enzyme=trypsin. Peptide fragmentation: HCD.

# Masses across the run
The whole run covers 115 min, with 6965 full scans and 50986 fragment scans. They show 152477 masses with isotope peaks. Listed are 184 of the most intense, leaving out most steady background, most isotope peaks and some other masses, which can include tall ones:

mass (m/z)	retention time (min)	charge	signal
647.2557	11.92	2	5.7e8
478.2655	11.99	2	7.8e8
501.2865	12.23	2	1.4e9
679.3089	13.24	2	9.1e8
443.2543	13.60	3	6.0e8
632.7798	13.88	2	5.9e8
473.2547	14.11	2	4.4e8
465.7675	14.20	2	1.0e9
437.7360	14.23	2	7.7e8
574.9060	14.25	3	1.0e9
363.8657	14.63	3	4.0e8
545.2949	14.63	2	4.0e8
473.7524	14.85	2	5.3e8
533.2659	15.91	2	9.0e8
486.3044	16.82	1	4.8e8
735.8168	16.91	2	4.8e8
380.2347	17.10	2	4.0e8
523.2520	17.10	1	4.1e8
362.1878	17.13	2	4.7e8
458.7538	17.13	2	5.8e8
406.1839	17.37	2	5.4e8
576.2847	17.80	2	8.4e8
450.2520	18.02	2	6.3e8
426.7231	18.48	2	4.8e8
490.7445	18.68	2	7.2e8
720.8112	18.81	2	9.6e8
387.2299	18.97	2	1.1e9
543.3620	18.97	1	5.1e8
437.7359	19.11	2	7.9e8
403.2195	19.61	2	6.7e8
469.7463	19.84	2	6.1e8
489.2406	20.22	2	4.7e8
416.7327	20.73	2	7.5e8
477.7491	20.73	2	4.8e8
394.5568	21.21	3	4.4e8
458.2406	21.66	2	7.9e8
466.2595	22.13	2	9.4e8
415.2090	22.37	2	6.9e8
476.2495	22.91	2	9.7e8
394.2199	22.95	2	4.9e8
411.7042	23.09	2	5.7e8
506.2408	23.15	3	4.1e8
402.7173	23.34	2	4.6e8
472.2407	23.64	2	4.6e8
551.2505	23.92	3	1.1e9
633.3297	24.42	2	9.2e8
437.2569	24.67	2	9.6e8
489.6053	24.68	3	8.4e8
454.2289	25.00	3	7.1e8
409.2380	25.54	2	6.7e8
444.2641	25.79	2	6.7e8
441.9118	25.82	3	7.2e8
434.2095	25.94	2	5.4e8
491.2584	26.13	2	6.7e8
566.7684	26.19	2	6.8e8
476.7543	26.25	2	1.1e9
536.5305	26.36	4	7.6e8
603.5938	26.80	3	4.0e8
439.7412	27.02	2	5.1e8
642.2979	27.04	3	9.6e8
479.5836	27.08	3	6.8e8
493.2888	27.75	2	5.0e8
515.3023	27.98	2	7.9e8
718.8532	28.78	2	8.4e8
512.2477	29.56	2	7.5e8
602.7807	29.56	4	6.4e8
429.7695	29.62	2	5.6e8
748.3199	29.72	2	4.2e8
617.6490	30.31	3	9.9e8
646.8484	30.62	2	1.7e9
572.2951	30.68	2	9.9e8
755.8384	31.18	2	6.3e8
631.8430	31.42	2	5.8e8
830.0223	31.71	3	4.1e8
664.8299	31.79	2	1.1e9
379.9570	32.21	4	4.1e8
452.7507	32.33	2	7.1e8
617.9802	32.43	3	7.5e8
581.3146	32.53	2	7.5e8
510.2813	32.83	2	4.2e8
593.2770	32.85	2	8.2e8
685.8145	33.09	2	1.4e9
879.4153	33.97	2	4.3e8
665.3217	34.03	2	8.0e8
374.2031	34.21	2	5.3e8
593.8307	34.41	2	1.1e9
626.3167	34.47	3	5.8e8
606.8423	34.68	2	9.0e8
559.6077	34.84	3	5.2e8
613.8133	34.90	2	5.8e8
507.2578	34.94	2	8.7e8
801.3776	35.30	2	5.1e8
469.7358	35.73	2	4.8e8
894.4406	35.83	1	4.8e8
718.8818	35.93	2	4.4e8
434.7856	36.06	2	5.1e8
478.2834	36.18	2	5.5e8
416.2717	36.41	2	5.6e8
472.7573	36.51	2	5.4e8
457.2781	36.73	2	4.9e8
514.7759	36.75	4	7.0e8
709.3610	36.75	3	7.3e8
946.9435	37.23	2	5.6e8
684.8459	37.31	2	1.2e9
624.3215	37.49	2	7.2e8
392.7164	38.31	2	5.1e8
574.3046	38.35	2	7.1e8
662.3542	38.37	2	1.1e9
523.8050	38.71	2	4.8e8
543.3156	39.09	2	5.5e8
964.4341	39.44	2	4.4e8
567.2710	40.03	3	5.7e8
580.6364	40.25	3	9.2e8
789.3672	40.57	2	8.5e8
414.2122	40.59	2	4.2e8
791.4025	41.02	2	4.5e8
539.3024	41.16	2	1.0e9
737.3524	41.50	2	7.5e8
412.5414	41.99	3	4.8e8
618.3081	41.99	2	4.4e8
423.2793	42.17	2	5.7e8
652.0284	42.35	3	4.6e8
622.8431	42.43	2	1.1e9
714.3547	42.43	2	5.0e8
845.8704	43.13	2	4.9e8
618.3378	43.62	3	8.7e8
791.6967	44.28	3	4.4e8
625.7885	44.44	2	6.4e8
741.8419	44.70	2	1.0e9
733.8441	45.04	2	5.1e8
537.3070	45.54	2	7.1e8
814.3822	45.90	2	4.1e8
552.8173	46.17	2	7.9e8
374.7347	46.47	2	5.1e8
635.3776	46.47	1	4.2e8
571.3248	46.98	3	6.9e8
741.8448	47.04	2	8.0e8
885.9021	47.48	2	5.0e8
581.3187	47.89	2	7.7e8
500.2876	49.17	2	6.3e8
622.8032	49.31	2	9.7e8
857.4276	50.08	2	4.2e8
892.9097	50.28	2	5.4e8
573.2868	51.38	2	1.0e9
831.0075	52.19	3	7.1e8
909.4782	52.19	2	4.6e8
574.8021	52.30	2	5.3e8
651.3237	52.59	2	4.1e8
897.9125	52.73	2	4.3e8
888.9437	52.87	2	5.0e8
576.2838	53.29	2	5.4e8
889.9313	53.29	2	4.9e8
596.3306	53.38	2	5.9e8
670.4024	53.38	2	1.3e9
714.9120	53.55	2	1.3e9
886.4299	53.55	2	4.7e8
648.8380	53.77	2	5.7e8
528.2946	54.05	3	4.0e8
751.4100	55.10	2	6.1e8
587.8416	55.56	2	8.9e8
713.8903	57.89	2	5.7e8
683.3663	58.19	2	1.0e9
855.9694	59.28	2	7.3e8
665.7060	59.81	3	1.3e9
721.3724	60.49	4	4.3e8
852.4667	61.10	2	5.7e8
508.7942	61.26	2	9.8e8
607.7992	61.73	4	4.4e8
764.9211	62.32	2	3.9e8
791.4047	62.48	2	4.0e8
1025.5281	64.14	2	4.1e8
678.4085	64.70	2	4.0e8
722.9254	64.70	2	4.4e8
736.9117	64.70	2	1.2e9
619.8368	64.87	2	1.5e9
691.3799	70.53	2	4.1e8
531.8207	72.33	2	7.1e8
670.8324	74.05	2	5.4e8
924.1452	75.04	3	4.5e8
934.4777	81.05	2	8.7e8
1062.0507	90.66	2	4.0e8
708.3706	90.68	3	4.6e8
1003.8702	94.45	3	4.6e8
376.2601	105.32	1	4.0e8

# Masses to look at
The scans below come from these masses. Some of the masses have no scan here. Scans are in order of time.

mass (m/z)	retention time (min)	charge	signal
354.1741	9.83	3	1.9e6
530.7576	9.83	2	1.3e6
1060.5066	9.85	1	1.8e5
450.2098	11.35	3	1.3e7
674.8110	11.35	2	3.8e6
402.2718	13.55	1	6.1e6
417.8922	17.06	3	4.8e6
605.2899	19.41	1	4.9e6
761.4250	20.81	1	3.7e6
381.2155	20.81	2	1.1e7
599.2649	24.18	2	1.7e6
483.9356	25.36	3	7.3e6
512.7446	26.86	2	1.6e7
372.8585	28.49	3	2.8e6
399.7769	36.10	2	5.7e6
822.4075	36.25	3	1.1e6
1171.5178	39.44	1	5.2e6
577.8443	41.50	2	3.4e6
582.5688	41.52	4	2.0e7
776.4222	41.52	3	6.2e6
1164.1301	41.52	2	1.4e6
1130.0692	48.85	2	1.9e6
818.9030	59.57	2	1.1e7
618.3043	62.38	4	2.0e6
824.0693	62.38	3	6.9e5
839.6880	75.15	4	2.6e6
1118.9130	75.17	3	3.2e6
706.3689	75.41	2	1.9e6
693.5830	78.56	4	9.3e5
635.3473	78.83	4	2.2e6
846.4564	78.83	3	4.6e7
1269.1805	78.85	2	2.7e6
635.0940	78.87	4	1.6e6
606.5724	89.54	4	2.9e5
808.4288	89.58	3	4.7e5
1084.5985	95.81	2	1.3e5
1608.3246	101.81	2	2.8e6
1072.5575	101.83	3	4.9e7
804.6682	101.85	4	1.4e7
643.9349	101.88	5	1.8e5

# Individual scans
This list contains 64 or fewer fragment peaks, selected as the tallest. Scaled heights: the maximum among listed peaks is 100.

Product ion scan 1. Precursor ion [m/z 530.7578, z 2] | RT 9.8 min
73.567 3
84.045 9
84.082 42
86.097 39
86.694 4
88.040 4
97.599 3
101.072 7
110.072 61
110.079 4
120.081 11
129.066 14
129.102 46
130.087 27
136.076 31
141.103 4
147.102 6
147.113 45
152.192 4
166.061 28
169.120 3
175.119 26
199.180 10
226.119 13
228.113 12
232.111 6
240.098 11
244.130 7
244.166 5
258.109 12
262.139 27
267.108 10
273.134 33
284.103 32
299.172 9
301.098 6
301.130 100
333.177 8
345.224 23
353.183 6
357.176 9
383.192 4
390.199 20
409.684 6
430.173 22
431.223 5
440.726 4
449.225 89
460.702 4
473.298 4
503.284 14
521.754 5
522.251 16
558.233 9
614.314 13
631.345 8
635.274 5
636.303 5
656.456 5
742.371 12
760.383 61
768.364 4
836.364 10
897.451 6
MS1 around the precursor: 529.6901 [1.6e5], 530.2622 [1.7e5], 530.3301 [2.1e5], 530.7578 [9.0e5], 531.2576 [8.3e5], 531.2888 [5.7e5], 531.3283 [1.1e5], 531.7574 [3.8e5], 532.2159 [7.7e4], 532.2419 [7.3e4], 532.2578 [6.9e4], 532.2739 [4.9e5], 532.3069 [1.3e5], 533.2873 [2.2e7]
Possible sequences:
1. YHEQLGADK [99%]
Fragment matches: {"b2": 301.130, "y8^2+": 449.225, "y7": 760.383, "H immonium": 110.072, "y1-H2O": 129.102, "y1": 147.113, "K-NH3 immonium": 84.082, "L/I immonium": 86.097, "a2": 273.134, "Y immonium": 136.076, "y2": 262.139, "y1-NH3": 130.087, "b3": 430.173, "y4": 390.199, "prec-NH3^2+": 522.251, "y5": 503.284, "int. GA": 129.066, "y6-NH3": 614.314, "int. EQ": 258.109, "y7-H2O": 742.371, "int. EQ-H2O": 240.098, "int. HE": 267.108, "E-H2O immonium": 84.045, "b4": 558.233, "int. LGAD": 357.176, "int. QLG": 299.172, "y6": 631.345, "y3": 333.177, "Q immonium": 101.072, "y2-H2O": 244.130, "y8": 897.451, "prec-H2O^2+": 521.754, "D immonium": 88.040}

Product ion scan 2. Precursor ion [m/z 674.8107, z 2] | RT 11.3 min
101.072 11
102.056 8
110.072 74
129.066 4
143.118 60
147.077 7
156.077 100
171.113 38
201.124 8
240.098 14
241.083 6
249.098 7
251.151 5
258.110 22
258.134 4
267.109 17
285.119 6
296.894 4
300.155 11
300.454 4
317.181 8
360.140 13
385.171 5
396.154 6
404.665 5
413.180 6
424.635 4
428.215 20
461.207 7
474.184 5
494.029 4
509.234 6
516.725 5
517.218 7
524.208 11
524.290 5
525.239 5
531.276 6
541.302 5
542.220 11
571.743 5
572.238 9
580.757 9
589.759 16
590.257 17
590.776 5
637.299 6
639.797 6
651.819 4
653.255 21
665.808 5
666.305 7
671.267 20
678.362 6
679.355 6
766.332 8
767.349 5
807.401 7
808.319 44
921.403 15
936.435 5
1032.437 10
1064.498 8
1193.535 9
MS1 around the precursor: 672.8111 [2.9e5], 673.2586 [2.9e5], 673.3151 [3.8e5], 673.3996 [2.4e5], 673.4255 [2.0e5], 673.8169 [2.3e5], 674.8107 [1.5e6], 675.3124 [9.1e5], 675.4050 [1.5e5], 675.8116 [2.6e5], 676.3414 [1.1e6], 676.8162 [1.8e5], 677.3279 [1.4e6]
Possible sequences:
1. AVEQLHEEQEH [99%]
Fragment matches: {"y1": 156.077, "H immonium": 110.072, "a2": 143.118, "y6": 808.319, "b2": 171.113, "int. EQ": 258.110, "y5-H2O": 653.255, "y5": 671.267, "b4": 428.215, "y2-H2O": 267.109, "y9^2+ isotope": 590.257, "y9^2+": 589.759, "y7": 921.403, "int. EQ-H2O": 240.098, "b3": 300.155, "y4": 542.220, "y4-H2O": 524.208, "Q immonium": 101.072, "y8-NH3": 1032.437, "y9-H2O^2+": 580.757, "b10": 1193.535, "b9": 1064.498, "E immonium": 102.056, "y7^2+": 461.207, "prec-NH3^2+": 666.305, "b7": 807.401, "b6": 678.362, "y3": 413.180, "int. LHEE": 509.234, "y2": 285.119, "y3-NH3": 396.154, "prec-H2O^2+": 665.808, "y8^2+": 525.239, "b5": 541.302, "y6^2+": 404.665, "b8": 936.435, "int. LH": 251.151, "y8-NH3^2+": 516.725}

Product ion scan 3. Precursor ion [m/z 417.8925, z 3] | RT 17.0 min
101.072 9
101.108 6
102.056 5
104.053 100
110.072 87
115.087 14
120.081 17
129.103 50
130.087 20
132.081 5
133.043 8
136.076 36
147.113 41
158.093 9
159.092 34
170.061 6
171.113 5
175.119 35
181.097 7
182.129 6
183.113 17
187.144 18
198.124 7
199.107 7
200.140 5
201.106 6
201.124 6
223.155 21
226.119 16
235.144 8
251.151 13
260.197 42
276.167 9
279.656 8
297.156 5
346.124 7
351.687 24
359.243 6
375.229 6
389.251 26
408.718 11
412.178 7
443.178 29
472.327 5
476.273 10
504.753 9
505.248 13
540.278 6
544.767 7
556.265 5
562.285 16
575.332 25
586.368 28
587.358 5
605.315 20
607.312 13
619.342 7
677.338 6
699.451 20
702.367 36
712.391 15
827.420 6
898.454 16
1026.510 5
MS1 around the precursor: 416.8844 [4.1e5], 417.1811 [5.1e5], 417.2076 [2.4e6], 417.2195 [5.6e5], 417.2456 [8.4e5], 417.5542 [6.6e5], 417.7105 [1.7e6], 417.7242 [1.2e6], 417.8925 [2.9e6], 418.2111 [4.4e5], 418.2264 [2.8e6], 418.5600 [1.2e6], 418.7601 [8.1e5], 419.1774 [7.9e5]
Possible sequences:
1. KPQADHWLTR [99%]
Fragment matches: {"H immonium": 110.072, "y1": 175.119, "W immonium": 159.092, "y3": 389.251, "y4": 575.332, "y9^2+": 562.285, "y7": 898.454, "y5": 712.391, "y8-NH3^2+": 505.248, "y2": 276.167, "y8-H2O^2+": 504.753, "Q immonium": 101.072, "y1-NH3": 158.093, "y4-NH3^2+": 279.656, "b5": 540.278, "a1": 101.108, "y6": 827.420, "b6": 677.338, "y8": 1026.510, "int. PQA": 297.156}

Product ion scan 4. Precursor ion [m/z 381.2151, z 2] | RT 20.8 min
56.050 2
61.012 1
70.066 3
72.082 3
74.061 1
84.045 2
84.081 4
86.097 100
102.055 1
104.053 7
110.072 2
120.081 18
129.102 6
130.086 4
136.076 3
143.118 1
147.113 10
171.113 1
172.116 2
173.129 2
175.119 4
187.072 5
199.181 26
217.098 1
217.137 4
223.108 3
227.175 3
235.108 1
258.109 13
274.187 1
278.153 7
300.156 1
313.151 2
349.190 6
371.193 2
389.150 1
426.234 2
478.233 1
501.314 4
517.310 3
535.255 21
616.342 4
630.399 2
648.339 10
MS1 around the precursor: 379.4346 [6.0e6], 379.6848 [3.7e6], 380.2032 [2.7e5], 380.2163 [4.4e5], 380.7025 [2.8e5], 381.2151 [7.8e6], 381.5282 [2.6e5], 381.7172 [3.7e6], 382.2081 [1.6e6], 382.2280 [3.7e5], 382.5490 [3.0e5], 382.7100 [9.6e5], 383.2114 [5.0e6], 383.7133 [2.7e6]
Possible sequences:
1. LLGEAMK [99%]
Fragment matches: {"L/I immonium": 86.097, "a2": 199.181, "y5": 535.255, "int. GEA": 258.109, "y6": 648.339, "y1": 147.113, "y2": 278.153, "M immonium": 104.053, "y3": 349.190, "y1-H2O": 129.102, "int. GE": 187.072, "K-NH3 immonium": 84.081, "y1-NH3": 130.086, "b2": 227.175, "int. LGEA": 371.193, "E-H2O immonium": 84.045, "int. GEAM": 389.150, "int. LG-CO": 143.118, "int. LG": 171.113, "int. LGE": 300.156, "y4": 478.233, "E immonium": 102.055}

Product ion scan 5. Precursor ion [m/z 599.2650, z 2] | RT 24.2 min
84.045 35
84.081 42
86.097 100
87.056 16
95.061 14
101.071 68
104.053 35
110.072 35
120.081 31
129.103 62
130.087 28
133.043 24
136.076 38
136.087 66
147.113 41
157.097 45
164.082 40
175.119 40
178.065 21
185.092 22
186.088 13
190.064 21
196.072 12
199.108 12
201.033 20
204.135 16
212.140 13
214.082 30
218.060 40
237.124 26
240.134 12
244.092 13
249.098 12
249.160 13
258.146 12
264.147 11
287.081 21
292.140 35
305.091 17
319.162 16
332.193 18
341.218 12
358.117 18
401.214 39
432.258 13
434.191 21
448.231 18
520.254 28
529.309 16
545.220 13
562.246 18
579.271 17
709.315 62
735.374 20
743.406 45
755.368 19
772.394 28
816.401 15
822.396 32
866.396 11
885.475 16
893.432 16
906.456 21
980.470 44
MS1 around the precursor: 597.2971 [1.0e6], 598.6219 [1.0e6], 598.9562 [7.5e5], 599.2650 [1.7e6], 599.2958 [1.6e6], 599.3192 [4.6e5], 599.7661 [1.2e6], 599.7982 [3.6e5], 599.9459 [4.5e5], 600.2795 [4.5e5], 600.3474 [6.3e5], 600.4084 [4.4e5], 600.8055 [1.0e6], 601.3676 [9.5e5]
Possible sequences:
1. GC(cam)SAIFQDDGK [99%]
Fragment matches: {"L/I immonium": 86.097, "Q immonium": 101.071, "y6": 709.315, "y1-H2O": 129.103, "y9": 980.470, "K-NH3 immonium": 84.081, "y1": 147.113, "b2": 218.060, "Q-NH3 immonium": 84.045, "y7": 822.396, "F immonium": 120.081, "y1-NH3": 130.087, "C(cam) immonium": 133.043, "y4": 434.191, "a2": 190.064, "b3-H2O": 287.081, "y5": 562.246, "b4-H2O": 358.117, "b3": 305.091, "y2": 204.135, "y3": 319.162, "y8": 893.432, "y5-NH3": 545.220}

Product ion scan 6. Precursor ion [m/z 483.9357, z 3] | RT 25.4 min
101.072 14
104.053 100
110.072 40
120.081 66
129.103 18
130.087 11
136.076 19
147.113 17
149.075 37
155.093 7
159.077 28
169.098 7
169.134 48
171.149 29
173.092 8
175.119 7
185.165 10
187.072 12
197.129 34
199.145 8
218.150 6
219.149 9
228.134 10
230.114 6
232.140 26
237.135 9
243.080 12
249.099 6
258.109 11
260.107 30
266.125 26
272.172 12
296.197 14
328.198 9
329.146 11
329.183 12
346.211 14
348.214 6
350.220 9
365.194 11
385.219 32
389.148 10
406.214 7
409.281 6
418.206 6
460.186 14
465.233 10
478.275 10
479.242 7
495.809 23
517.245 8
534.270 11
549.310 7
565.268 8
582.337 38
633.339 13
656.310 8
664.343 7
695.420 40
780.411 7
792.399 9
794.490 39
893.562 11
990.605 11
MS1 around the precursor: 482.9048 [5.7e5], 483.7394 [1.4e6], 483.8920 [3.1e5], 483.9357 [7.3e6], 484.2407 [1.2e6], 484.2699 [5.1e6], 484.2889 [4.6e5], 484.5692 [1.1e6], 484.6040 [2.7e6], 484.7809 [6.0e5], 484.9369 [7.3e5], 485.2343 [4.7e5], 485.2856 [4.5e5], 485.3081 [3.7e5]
Possible sequences:
1. MQEAPVVIVHQAK [99%]
Fragment matches: {"M immonium": 104.053, "y6": 695.420, "H immonium": 110.072, "y7": 794.490, "y5": 582.337, "b2": 260.107, "y9^2+": 495.809, "y1-H2O": 129.103, "y1": 147.113, "b4": 460.186, "int. PVV": 296.197, "y3": 346.211, "Q immonium": 101.072, "y3-NH3": 329.183, "b2-NH3": 243.080, "int. QEA": 329.146, "int. VHQ": 365.194, "y9": 990.605, "y1-NH3": 130.087, "y8": 893.562, "b3": 389.148, "int. IVHQ": 478.275, "y3-H2O": 328.198, "int. IVH": 350.220, "b6": 656.310, "y6^2+": 348.214, "int. PVVI": 409.281, "y2": 218.150}

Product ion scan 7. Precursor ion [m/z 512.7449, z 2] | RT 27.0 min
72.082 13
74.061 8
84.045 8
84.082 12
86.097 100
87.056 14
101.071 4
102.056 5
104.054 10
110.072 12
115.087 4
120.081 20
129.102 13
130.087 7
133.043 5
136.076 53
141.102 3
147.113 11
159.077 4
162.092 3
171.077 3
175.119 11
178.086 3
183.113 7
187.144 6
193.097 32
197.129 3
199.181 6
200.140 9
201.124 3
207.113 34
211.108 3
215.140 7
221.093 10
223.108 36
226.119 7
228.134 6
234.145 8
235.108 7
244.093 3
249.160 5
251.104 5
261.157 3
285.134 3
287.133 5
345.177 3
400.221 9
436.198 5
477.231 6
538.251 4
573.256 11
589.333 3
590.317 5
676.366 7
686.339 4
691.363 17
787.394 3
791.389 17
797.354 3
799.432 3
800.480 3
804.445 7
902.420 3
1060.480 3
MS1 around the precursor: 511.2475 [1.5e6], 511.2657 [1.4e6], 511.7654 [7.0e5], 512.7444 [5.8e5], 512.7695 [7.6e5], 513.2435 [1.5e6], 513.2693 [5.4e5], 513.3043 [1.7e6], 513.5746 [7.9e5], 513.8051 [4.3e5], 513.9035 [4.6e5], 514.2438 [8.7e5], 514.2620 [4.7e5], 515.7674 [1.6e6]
Possible sequences:
1. LNC(cam)VDFEK [90%]
Fragment matches: {"L/I immonium": 86.097, "F immonium": 120.081, "N immonium": 87.056, "V immonium": 72.082, "y1-H2O": 129.102, "K-NH3 immonium": 84.082, "y1": 147.113, "a2": 200.140, "E-H2O immonium": 84.045, "y1-NH3": 130.087, "b2": 228.134, "C(cam) immonium": 133.043, "E immonium": 102.056, "y4": 538.251, "b2-NH3": 211.108, "y6": 797.354}

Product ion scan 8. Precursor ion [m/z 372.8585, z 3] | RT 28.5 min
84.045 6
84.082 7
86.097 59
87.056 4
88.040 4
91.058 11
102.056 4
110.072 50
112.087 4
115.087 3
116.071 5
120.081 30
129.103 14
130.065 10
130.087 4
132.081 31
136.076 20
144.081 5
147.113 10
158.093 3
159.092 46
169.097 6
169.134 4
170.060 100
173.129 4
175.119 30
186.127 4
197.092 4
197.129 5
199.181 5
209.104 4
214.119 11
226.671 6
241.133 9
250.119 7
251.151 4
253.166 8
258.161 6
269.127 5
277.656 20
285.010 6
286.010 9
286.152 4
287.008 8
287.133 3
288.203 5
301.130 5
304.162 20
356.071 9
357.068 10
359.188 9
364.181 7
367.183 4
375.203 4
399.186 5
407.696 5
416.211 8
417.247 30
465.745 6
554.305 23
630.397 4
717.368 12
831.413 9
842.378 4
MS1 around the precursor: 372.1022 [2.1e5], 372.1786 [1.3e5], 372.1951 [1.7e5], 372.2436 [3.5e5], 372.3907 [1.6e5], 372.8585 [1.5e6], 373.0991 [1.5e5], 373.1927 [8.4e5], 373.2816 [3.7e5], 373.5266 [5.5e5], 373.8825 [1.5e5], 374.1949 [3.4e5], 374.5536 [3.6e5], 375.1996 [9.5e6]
Possible sequences:
1. WVNYHLER [99%]
Fragment matches: {"L/I immonium": 86.097, "H immonium": 110.072, "W immonium": 159.092, "y1": 175.119, "y3": 417.247, "y4": 554.305, "y2": 304.162, "Y immonium": 136.076, "y4^2+": 277.656, "y5": 717.368, "int. VN": 214.119, "y5^2+": 359.188, "y6": 831.413, "y6^2+": 416.211, "E-H2O immonium": 84.045, "a2": 258.161, "y7^2+": 465.745, "int. YH": 301.130, "y6-NH3^2+": 407.696, "N immonium": 87.056, "R-NH3 immonium": 112.087, "b2": 286.152, "int. HL": 251.151, "prec-NH3^3+": 367.183, "E immonium": 102.056, "y1-NH3": 158.093, "y2-NH3": 287.133}

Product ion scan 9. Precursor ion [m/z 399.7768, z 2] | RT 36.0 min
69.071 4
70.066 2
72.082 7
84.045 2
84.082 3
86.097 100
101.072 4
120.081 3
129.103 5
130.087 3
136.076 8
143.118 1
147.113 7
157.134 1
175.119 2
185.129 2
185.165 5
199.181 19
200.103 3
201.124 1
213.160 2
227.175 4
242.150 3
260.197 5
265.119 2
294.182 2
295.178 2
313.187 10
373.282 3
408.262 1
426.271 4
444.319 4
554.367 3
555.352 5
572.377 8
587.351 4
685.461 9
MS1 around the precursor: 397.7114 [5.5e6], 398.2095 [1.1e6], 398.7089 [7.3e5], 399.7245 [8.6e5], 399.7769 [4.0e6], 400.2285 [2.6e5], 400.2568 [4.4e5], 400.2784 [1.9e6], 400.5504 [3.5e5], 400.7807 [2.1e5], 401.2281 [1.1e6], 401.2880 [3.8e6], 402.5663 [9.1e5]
Possible sequences:
1. ILQALLK [99%]
Fragment matches: {"L/I immonium": 86.097, "a2": 199.181, "int. LQA": 313.187, "y6": 685.461, "y5": 572.377, "y1": 147.113, "y5-NH3": 555.352, "y1-H2O": 129.103, "y2": 260.197, "y4": 444.319, "Q immonium": 101.072, "b2": 227.175, "b4": 426.271, "int. QA": 200.103, "y1-NH3": 130.087, "K-NH3 immonium": 84.082, "int. LQ": 242.150, "y3": 373.282, "Q-NH3 immonium": 84.045, "int. AL": 185.129, "b4-H2O": 408.262, "int. AL-CO": 157.134}

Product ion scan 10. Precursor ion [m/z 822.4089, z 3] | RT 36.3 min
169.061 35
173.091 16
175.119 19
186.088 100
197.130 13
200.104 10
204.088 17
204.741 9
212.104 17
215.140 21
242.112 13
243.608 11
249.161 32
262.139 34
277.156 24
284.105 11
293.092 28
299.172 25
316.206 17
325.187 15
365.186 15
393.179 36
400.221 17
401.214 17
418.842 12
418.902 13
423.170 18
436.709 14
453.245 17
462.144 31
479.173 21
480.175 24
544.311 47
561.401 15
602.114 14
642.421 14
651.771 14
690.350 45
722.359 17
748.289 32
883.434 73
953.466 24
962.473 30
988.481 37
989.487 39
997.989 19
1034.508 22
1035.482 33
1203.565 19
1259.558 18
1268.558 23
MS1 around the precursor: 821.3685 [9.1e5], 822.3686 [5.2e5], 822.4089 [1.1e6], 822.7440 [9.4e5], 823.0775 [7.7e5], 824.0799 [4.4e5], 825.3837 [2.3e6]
Possible sequences:
1. GQITAAGTPTGTLNGHGPGSPSIMDK [90%]
Fragment matches: {"b2": 186.088, "y18^2+": 883.434, "y6": 690.350, "y21-NH3^2+": 989.487, "y10": 988.481, "y3": 393.179, "b2-NH3": 169.061, "y2": 262.139, "y20^2+": 962.473, "b3": 299.172, "y20-H2O^2+": 953.466, "int. IT": 215.140, "y21^2+": 997.989, "b4": 400.221, "int. GPG": 212.104, "b5-H2O": 453.245, "int. TA": 173.091, "int. IT-H2O": 197.130, "int. AAG": 200.104}

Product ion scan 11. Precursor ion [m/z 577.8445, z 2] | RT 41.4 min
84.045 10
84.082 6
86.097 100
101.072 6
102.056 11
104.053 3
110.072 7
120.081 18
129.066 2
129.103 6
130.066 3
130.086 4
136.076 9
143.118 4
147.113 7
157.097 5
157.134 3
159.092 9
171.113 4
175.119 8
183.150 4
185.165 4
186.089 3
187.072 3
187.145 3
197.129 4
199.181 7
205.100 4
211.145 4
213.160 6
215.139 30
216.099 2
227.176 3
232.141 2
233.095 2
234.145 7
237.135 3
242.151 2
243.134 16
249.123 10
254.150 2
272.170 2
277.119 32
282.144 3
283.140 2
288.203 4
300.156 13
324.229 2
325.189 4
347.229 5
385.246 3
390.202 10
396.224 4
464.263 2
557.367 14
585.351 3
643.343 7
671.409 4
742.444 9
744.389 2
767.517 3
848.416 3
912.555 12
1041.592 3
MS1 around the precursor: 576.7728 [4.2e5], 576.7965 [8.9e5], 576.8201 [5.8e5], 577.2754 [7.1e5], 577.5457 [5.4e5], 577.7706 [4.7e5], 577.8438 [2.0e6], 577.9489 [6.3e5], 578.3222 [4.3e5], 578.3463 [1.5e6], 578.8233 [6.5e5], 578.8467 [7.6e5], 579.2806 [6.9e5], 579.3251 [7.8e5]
Possible sequences:
1. LEGLANPIISK [99%]
Fragment matches: {"L/I immonium": 86.097, "a2": 215.139, "b2": 243.134, "y5": 557.367, "b3": 300.156, "y9": 912.555, "E immonium": 102.056, "E-H2O immonium": 84.045, "y7": 742.444, "y1": 147.113, "int. II-CO": 199.181, "y2": 234.145, "y1-H2O": 129.103, "K-NH3 immonium": 84.082, "y3": 347.229, "int. LANP": 396.224, "int. GL-CO": 143.118, "y6": 671.409, "int. GL": 171.113, "int. PI-CO": 183.150, "int. PI": 211.145, "y1-NH3": 130.086, "int. NPI": 325.189, "int. II": 227.176, "y10": 1041.592, "b3-H2O": 282.144, "int. EG": 187.072, "int. AN": 186.089, "int. ANP": 283.140, "int. PII": 324.229, "int. GLA": 242.151}

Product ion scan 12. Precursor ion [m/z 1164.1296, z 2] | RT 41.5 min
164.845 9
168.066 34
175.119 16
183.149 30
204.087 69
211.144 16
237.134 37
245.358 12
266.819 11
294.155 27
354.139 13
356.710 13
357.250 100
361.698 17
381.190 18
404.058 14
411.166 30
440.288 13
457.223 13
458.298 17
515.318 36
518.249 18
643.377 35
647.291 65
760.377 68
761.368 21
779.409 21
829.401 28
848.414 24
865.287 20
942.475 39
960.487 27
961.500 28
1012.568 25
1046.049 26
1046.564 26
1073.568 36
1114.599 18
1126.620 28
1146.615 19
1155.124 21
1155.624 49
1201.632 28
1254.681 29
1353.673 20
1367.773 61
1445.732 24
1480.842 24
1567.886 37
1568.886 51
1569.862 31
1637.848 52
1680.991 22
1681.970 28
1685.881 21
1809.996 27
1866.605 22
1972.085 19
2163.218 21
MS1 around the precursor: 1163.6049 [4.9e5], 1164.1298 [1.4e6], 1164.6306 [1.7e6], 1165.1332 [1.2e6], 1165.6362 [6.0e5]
Possible sequences:
1. VHGSHELSILQNGAQLQGTPIK [99%]
Fragment matches: {"y3": 357.250, "b7": 760.377, "b6": 647.291, "y13": 1367.773, "y15 isotope": 1568.886, "prec-NH3^2+": 1155.624, "b9-H2O": 942.475, "b2": 237.134, "y15": 1567.886, "b10": 1073.568, "y5": 515.318, "y6": 643.377, "int. PI-CO": 183.149, "y12": 1254.681, "b11": 1201.632, "b8-H2O": 829.401, "y11": 1126.620, "b9": 960.487, "y17": 1809.996, "b3": 294.155, "y20^2+": 1046.049, "y10": 1012.568, "y14": 1480.842, "y16": 1680.991, "prec-H2O^2+": 1155.124, "b4": 381.190, "b5": 518.249, "y21^2+": 1114.599, "y4": 458.298, "int. PI": 211.144, "y4-H2O": 440.288, "int. SHE": 354.139}

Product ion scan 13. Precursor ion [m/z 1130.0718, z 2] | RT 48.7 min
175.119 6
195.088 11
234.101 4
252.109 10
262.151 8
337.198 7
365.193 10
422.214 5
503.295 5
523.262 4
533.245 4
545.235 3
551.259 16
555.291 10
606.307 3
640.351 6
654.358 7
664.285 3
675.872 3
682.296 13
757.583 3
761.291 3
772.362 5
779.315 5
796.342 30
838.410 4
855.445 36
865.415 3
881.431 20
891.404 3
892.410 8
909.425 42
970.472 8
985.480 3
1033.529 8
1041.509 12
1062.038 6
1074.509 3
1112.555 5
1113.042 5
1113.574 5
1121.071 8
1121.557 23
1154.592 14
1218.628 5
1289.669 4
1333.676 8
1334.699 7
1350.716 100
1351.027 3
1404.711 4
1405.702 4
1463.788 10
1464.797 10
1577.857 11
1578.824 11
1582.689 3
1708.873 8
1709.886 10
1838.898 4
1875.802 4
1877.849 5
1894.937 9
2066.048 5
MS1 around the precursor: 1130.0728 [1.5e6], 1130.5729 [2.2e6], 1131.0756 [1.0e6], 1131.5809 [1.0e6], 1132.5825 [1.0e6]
Possible sequences:
1. HGGLGEMNIPVLADTNHQISR [99%]
Fragment matches: {"y12": 1350.716, "b9": 909.425, "y7": 855.445, "b8": 796.342, "prec-NH3^2+": 1121.557, "a9": 881.431, "b6": 551.259, "y10": 1154.592, "b7": 682.296, "y9": 1041.509, "b2": 195.088, "y14": 1577.857, "b4": 365.193, "b3": 252.109, "y15 isotope": 1709.886, "y13 isotope": 1464.797, "y13": 1463.788, "y17": 1894.937, "y12-NH3": 1333.676, "y2": 262.151, "y8": 970.472, "prec-H2O^2+": 1121.071, "y15": 1708.873, "b9-NH3": 892.410, "a4": 337.198, "y5": 640.351, "y1": 175.119, "b5": 422.214, "b8-NH3": 779.315, "y4": 503.295, "b12": 1218.628, "b6-H2O": 533.245, "b3-H2O": 234.101, "b13": 1289.669, "a6": 523.262, "y7-NH3": 838.410, "b14": 1404.711, "b7-H2O": 664.285, "b9-H2O": 891.404}

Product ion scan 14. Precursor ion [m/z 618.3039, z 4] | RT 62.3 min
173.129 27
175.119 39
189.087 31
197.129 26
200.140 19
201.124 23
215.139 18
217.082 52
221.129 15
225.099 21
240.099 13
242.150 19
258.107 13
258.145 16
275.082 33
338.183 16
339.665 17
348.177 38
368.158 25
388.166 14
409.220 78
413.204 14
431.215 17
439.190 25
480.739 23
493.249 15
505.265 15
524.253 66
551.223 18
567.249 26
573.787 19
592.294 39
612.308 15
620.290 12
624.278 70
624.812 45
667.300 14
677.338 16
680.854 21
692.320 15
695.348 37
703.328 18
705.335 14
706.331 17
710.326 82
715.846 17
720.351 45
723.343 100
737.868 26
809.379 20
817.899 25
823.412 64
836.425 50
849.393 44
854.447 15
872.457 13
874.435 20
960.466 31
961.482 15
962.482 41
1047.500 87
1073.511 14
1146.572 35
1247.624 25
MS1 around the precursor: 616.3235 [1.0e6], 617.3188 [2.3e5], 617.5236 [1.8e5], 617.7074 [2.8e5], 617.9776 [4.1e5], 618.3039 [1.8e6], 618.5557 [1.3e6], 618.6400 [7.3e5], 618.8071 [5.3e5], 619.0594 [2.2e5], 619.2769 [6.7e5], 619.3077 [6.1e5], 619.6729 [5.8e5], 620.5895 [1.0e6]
Possible sequences:
1. TEHAQGVLC(cam)NLTVSHLWDAYR [99%]
Fragment matches: {"b7": 723.343, "y8": 1047.500, "y5": 710.326, "y3": 409.220, "b6": 624.278, "y4": 524.253, "y6": 823.412, "b8": 836.425, "y1": 175.119, "a7": 695.348, "y9": 1146.572, "int. C(cam)N": 275.082, "y7": 960.466, "int. TV-CO": 173.129, "y12^2+": 737.868, "int. LT-H2O": 197.129, "b5": 567.249, "y10": 1247.624, "b3": 368.158, "y13^2+": 817.899, "b4": 439.190, "int. TV": 201.124, "y7^2+": 480.739, "y11^2+": 680.854, "int. SH": 225.099, "y14^2+": 874.435, "y13-NH3^2+": 809.379, "y9^2+": 573.787, "int. LT": 215.139, "y2": 338.183, "y5-H2O": 692.320, "b7-H2O": 705.335, "int. LC(cam)N": 388.166}

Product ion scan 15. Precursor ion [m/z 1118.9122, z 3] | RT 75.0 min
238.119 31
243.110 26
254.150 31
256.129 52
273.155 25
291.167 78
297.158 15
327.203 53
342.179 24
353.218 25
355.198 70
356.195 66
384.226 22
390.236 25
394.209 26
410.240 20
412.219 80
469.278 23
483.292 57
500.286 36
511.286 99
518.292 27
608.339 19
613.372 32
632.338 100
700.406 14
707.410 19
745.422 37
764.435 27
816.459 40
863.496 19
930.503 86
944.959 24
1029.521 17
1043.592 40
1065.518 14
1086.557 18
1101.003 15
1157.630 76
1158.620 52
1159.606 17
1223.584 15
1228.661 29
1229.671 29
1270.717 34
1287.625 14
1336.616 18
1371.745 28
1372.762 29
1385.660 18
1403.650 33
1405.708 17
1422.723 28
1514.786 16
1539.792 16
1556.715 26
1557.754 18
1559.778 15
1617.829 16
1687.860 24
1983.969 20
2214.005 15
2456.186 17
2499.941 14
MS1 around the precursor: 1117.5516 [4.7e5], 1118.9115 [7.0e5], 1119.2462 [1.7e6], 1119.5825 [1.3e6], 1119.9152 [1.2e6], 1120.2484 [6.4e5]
Possible sequences:
1. GVPSAVPGVVFLSGGQSEEDATLNLNAINQVSGK [98%]
Fragment matches: {"y6": 632.338, "b6": 511.286, "y9": 930.503, "b5": 412.219, "y3": 291.167, "y11": 1157.630, "int. VPSA": 355.198, "int. INQ": 356.195, "a6": 483.292, "int. PSA": 256.129, "y10": 1043.592, "y8": 816.459, "y7": 745.422, "y5-H2O": 500.286, "y12": 1270.717, "int. PGVVFL": 613.372, "int. PSA-H2O": 238.119, "b3": 254.150, "y13": 1371.745, "y28^2+": 1422.723, "y5": 518.292, "b9": 764.435, "int. NQ": 243.110, "b5-H2O": 394.209, "y3-H2O": 273.155, "y4": 390.236, "int. VPGV": 353.218, "int. NLN": 342.179, "a5": 384.226, "b21": 1983.969, "b7": 608.339, "b10": 863.496, "y25-NH3^2+": 1287.625}

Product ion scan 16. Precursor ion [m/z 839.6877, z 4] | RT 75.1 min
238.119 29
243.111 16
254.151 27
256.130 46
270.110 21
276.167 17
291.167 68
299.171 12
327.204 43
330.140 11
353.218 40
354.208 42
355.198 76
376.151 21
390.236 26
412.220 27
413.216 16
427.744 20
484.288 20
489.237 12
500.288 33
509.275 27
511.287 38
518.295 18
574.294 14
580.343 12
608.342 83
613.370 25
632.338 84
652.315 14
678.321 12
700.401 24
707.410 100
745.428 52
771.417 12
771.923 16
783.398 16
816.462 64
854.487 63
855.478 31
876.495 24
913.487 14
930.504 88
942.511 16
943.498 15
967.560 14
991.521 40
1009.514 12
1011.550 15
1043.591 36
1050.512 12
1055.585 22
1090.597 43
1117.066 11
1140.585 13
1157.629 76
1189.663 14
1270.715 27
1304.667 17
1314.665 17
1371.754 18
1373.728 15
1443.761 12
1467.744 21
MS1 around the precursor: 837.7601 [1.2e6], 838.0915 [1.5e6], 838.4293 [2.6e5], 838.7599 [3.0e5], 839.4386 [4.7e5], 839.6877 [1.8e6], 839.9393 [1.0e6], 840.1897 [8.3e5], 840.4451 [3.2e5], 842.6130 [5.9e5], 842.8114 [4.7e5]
Possible sequences:
1. GVPSAVPGVVFLSGGQSEEDATLNLNAINQVSGK selected as M+1 [85%]
2. GVPSAVPVGVFLSGGQSEEDATLNLNAINQVSGK selected as M+1 [5%]
The peaks leave doubt about the order of one residue pair.
Fragment matches under the best match: {"y9": 930.504, "y6": 632.338, "b7": 608.342, "int. VPSA": 355.198, "y11": 1157.629, "y3": 291.167, "y8": 816.462, "y7": 745.428, "int. PSA": 256.130, "int. VPGV": 353.218, "b6": 511.287, "y10": 1043.591, "y5-H2O": 500.288, "int. PSA-H2O": 238.119, "int. PSAVPG": 509.275, "y12": 1270.715, "b3": 254.151, "b5": 412.220, "y4": 390.236, "int. PGVVFL": 613.370, "y5": 518.295, "y13": 1371.754, "int. NLNA": 413.216, "int. NQ": 243.111, "int. LNA": 299.171, "a7": 580.343, "int. SGGQ": 330.140}

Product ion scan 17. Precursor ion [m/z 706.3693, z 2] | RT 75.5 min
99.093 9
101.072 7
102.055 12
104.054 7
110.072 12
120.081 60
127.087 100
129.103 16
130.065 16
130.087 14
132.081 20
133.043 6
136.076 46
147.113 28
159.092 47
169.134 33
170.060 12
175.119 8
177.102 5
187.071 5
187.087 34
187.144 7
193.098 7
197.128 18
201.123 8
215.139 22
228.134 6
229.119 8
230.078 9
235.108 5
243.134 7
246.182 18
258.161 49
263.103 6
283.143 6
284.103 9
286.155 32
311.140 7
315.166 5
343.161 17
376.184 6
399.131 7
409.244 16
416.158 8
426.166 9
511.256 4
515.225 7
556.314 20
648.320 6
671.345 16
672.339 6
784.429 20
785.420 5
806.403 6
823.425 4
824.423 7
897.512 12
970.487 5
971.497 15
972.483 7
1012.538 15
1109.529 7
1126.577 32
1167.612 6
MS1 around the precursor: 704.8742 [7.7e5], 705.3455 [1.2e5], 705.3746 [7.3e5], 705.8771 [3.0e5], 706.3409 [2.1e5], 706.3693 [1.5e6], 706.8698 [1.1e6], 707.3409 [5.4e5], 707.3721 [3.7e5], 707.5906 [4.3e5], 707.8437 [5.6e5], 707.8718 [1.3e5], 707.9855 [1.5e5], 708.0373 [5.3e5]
Possible sequences:
1. VWNDILDFYVK [99%]
Fragment matches: {"F immonium": 120.081, "a2": 258.161, "W immonium": 159.092, "Y immonium": 136.076, "y9": 1126.577, "b2": 286.155, "y1": 147.113, "y4": 556.314, "y6": 784.429, "y2": 246.182, "int. NDI": 343.161, "y1-H2O": 129.103, "y3": 409.244, "y5": 671.345, "y8": 1012.538, "y1-NH3": 130.087, "y7": 897.512, "int. ND": 230.078, "int. DFY": 426.166, "int. WND": 416.158, "int. DI": 229.119, "int. DI-CO": 201.123, "b4": 515.225, "int. FY": 311.140, "int. FY-CO": 283.143, "int. DF": 263.103, "int. LDF": 376.184, "y10-NH3^2+": 648.320, "int. DF-CO": 235.108}

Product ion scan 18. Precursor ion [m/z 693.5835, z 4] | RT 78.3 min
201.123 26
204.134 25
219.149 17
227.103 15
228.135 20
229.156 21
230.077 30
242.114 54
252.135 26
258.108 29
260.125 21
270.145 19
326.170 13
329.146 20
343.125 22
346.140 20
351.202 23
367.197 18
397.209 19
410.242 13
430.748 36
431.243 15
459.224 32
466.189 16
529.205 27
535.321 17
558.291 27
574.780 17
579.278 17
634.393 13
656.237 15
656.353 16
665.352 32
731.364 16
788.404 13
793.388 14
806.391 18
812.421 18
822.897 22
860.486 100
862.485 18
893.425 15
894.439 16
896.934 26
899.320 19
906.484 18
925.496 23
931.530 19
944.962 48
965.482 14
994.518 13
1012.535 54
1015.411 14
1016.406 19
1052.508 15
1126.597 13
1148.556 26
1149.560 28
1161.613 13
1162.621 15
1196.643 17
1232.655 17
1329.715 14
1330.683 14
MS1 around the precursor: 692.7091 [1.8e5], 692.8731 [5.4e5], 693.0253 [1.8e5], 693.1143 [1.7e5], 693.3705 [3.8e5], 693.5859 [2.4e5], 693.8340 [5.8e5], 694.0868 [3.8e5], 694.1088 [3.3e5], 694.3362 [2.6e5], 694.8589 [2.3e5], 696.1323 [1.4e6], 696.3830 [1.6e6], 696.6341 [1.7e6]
Possible sequences:
1. (ac)-ADNWGSENVVADAAPATEAPEVALFGK [90%]
Fragment matches: {"y8": 860.486, "y8^2+": 430.748, "y13^2+": 665.352, "int. ADA": 258.108, "b4": 529.205, "int. PAT-H2O": 252.135, "y2": 204.134, "y3": 351.202, "b3": 343.125, "int. ADAA": 329.146, "int. PAT": 270.145, "b8-NH3": 899.320, "int. APEV": 397.209, "y9": 931.530, "y5": 535.321, "y12": 1232.655, "y13-H2O^2+": 656.353, "b6-NH3": 656.237, "y11 isotope": 1162.621, "b9": 1015.411, "y13": 1329.715, "int. PEV": 326.170, "y11": 1161.613, "y6": 634.393}

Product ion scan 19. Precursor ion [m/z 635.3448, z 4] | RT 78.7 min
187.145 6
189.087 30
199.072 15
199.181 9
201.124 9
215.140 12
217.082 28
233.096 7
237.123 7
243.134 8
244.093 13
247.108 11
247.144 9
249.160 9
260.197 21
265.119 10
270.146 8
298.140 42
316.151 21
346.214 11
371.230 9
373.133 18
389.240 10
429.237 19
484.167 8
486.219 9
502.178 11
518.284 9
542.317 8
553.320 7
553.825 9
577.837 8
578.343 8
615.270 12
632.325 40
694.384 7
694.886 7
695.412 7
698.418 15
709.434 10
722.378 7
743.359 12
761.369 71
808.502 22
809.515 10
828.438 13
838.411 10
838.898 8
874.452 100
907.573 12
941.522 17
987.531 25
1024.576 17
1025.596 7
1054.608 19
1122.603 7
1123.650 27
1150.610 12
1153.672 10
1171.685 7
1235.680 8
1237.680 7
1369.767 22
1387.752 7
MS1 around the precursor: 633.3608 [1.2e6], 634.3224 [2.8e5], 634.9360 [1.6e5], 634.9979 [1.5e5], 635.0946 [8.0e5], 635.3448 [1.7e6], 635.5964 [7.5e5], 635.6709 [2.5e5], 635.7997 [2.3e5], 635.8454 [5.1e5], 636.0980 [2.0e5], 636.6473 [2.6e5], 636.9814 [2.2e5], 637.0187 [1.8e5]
Possible sequences:
1. DTVLIRPQTVYTYILENEELK selected as M+1 [99%]
Fragment matches: {"y7": 874.452, "y6": 761.369, "b3-H2O": 298.140, "y5": 632.325, "a2": 189.087, "b2": 217.082, "b10": 1123.650, "y8": 987.531, "b12-H2O": 1369.767, "y2": 260.197, "b3": 316.151, "b4": 429.237, "int. ENE": 373.133, "b9": 1024.576, "b6": 698.418, "b2-H2O": 199.072, "int. EN": 244.093, "int. LE-CO": 215.140, "y9": 1150.610, "y6-H2O": 743.359, "int. ENEE": 502.178, "int. YT-H2O": 247.108, "int. YT": 265.119, "y3": 389.240, "b10-H2O^2+ isotope": 553.825, "y4": 518.284, "int. TV": 201.124, "int. LENE": 486.219, "y3-H2O": 371.230, "int. LE": 243.134, "b5": 542.317, "b12^2+ isotope": 694.886, "b10-H2O^2+": 553.320, "b12^2+": 694.384, "b12": 1387.752, "int. YT-CO": 237.123}

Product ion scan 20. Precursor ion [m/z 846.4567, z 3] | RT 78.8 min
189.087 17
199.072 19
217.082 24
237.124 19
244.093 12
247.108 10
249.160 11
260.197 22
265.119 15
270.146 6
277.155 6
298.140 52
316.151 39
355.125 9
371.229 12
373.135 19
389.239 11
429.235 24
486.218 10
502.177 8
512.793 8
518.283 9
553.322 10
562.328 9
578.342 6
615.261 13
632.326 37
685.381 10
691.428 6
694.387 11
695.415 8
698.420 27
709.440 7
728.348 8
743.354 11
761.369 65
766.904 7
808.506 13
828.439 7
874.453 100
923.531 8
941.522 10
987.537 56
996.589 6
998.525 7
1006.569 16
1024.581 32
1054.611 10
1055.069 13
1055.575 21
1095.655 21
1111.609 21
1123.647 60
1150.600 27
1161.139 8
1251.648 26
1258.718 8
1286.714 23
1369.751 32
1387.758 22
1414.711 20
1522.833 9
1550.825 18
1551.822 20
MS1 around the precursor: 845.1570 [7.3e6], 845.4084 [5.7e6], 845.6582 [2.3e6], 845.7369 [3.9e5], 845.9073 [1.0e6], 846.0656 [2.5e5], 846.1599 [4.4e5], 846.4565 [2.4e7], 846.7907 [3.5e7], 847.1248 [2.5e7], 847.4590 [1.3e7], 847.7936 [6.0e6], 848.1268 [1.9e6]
Possible sequences:
1. DTVLIRPQTVYTYILENEELK [99%]
Fragment matches: {"y7": 874.453, "y6": 761.369, "b10": 1123.647, "y8": 987.537, "b3-H2O": 298.140, "b3": 316.151, "y5": 632.326, "b9": 1024.581, "b12-H2O": 1369.751, "b6": 698.420, "y9": 1150.600, "y10": 1251.648, "b4": 429.235, "b2": 217.082, "b11": 1286.714, "b12": 1387.758, "y2": 260.197, "a10": 1095.655, "y18^2+": 1111.609, "y17^2+ isotope": 1055.575, "b13 isotope": 1551.822, "y11": 1414.711, "int. ENE": 373.135, "int. YT-CO": 237.124, "b2-H2O": 199.072, "b13": 1550.825, "a2": 189.087, "b9-H2O": 1006.569, "int. YT": 265.119, "y17^2+": 1055.069, "y3-H2O": 371.229, "int. EN": 244.093, "int. YI-CO": 249.160, "y3": 389.239, "y6-H2O": 743.354, "b12^2+": 694.387, "b10-H2O^2+": 553.322, "int. YT-H2O": 247.108, "b12-H2O^2+": 685.381, "int. LENE": 486.218, "y4": 518.283, "int. ENE-H2O": 355.125, "b10^2+": 562.328, "a13": 1522.833, "b8": 923.531, "a11": 1258.718, "y19^2+": 1161.139, "int. ENEE": 502.177, "b9^2+": 512.793, "y16^2+": 998.525, "b13-H2O^2+": 766.904, "a9": 996.589, "int. YI": 277.155}

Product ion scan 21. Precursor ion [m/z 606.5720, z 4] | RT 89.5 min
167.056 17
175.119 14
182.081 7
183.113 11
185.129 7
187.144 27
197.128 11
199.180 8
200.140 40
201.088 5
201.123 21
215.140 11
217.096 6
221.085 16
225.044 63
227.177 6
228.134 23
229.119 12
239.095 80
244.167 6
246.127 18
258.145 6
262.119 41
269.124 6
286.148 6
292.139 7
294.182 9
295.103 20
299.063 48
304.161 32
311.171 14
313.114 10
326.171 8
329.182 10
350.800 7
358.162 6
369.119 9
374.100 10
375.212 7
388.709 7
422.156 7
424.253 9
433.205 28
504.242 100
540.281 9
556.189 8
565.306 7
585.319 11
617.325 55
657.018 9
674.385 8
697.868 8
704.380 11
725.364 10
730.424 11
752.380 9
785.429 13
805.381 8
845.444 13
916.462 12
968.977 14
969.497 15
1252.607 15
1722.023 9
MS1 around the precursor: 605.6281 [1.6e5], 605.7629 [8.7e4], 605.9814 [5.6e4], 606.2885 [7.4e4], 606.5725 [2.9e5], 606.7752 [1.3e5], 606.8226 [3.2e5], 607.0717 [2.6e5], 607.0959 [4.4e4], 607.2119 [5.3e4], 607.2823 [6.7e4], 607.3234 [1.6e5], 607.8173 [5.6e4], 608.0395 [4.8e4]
Possible sequences:
1. NLTLAQTEAHIMALADILAEER [99%]
Fragment matches: {"y4": 504.242, "y5": 617.325, "a2": 200.140, "y2": 304.161, "y3": 433.205, "b2": 228.134, "y1": 175.119, "b3-H2O": 311.171, "y7": 845.444, "y8": 916.462, "y6": 730.424, "b3": 329.182, "b4-H2O": 424.253, "b10^2+": 540.281, "b13^2+": 697.868, "y2-H2O": 286.148}

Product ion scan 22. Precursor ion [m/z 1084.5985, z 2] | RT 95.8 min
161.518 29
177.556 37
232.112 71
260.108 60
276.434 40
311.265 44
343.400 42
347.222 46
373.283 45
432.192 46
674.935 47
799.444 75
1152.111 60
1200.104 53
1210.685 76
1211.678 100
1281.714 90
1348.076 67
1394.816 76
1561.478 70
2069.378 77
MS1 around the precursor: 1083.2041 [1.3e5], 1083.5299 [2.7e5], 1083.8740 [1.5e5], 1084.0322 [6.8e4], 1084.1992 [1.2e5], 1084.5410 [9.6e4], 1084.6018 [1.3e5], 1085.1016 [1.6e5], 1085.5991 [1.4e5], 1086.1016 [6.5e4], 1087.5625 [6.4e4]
Possible sequences:
1. C(cam)VATTAAVLAGGALIGYLVGYK [90%]
Fragment matches: {"y12 isotope": 1211.678, "y13": 1281.714, "y12": 1210.685, "y14": 1394.816, "y7": 799.444, "a2": 232.112, "b2": 260.108, "b4": 432.192}

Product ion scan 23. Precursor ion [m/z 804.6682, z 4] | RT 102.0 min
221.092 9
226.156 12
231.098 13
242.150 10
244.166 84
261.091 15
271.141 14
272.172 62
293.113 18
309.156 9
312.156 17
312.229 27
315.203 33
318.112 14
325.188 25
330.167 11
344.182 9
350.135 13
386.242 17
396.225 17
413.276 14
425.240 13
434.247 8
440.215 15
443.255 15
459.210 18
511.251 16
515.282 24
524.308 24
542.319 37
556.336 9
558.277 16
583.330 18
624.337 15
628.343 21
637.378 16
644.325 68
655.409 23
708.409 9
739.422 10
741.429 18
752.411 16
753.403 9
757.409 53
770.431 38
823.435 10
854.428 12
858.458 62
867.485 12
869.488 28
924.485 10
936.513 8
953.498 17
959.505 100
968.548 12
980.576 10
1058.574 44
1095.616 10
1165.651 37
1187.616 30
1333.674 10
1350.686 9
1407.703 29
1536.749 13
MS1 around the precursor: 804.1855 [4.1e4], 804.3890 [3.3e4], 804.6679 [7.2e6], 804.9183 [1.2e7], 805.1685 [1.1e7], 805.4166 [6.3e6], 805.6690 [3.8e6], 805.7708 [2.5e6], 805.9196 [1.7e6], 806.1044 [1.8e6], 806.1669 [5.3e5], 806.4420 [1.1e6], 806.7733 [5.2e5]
Possible sequences:
1. VIVTEIDPINALQAAMEGYEVTTLEEAAPK [99%]
Fragment matches: {"y9": 959.505, "y2": 244.166, "y6": 644.325, "y8": 858.458, "y7": 757.409, "y10": 1058.574, "b7": 770.431, "b5": 542.319, "b11": 1165.651, "y3": 315.203, "y11": 1187.616, "y13": 1407.703, "b3": 312.229, "int. PIN": 325.188, "y5": 515.282, "b5-H2O": 524.308, "b6": 655.409, "int. YE": 293.113, "int. TEID": 459.210, "int. VTE-H2O": 312.156, "int. PINA": 396.225, "y4": 386.242, "int. ME": 261.091, "int. DPIN": 440.215, "b4": 413.276, "int. QAA": 271.141, "int. MEG": 318.112, "y14": 1536.749, "int. TE": 231.098, "int. EGY": 350.135, "b8": 867.485, "y2-H2O": 226.156, "int. VTE": 330.167, "b9": 980.576, "int. LQ": 242.150, "int. GY": 221.092, "y12": 1350.686, "int. TEI": 344.182}
Likely co-fragmented peptide: TLGNAGIDLSVYELVQLIQDPR (3+), giving y2 272.172, y5 628.343, y6 741.429, y7 869.488, y8 968.548, b13 1333.674

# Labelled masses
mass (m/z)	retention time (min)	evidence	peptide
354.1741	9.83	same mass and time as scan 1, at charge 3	YHEQLGADK
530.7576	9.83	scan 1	YHEQLGADK
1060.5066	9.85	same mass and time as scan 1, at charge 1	YHEQLGADK
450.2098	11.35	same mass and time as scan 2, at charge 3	AVEQLHEEQEH
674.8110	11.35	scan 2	AVEQLHEEQEH
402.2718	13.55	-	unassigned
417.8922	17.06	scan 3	KPQADHWLTR
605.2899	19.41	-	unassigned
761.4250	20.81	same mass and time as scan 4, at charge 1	LLGEAMK
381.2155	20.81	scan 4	LLGEAMK
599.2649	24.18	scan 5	GC(cam)SAIFQDDGK
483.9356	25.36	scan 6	MQEAPVVIVHQAK
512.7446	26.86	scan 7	LNC(cam)VDFEK
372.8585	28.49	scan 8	WVNYHLER
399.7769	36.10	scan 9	ILQALLK
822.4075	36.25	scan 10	GQITAAGTPTGTLNGHGPGSPSIMDK
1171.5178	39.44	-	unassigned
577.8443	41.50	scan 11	LEGLANPIISK
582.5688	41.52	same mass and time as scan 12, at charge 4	VHGSHELSILQNGAQLQGTPIK
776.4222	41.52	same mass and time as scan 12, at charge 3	VHGSHELSILQNGAQLQGTPIK
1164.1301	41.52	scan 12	VHGSHELSILQNGAQLQGTPIK
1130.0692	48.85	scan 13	HGGLGEMNIPVLADTNHQISR
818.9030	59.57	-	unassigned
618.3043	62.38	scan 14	TEHAQGVLC(cam)NLTVSHLWDAYR
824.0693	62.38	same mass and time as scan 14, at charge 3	TEHAQGVLC(cam)NLTVSHLWDAYR
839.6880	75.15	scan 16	GVPSAVPGVVFLSGGQSEEDATLNLNAINQVSGK selected as M+1
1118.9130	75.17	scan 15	GVPSAVPGVVFLSGGQSEEDATLNLNAINQVSGK
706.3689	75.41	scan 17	VWNDILDFYVK
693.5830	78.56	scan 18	(ac)-ADNWGSENVVADAAPATEAPEVALFGK
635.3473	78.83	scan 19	DTVLIRPQTVYTYILENEELK selected as M+1
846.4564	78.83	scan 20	DTVLIRPQTVYTYILENEELK
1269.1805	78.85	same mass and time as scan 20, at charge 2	DTVLIRPQTVYTYILENEELK
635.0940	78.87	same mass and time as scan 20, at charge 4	DTVLIRPQTVYTYILENEELK
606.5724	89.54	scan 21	NLTLAQTEAHIMALADILAEER
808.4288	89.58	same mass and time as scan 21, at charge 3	NLTLAQTEAHIMALADILAEER
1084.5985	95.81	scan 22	C(cam)VATTAAVLAGGALIGYLVGYK
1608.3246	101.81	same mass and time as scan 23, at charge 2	VIVTEIDPINALQAAMEGYEVTTLEEAAPK
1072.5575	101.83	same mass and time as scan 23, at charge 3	VIVTEIDPINALQAAMEGYEVTTLEEAAPK
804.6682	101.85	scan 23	VIVTEIDPINALQAAMEGYEVTTLEEAAPK
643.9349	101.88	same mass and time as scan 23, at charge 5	VIVTEIDPINALQAAMEGYEVTTLEEAAPK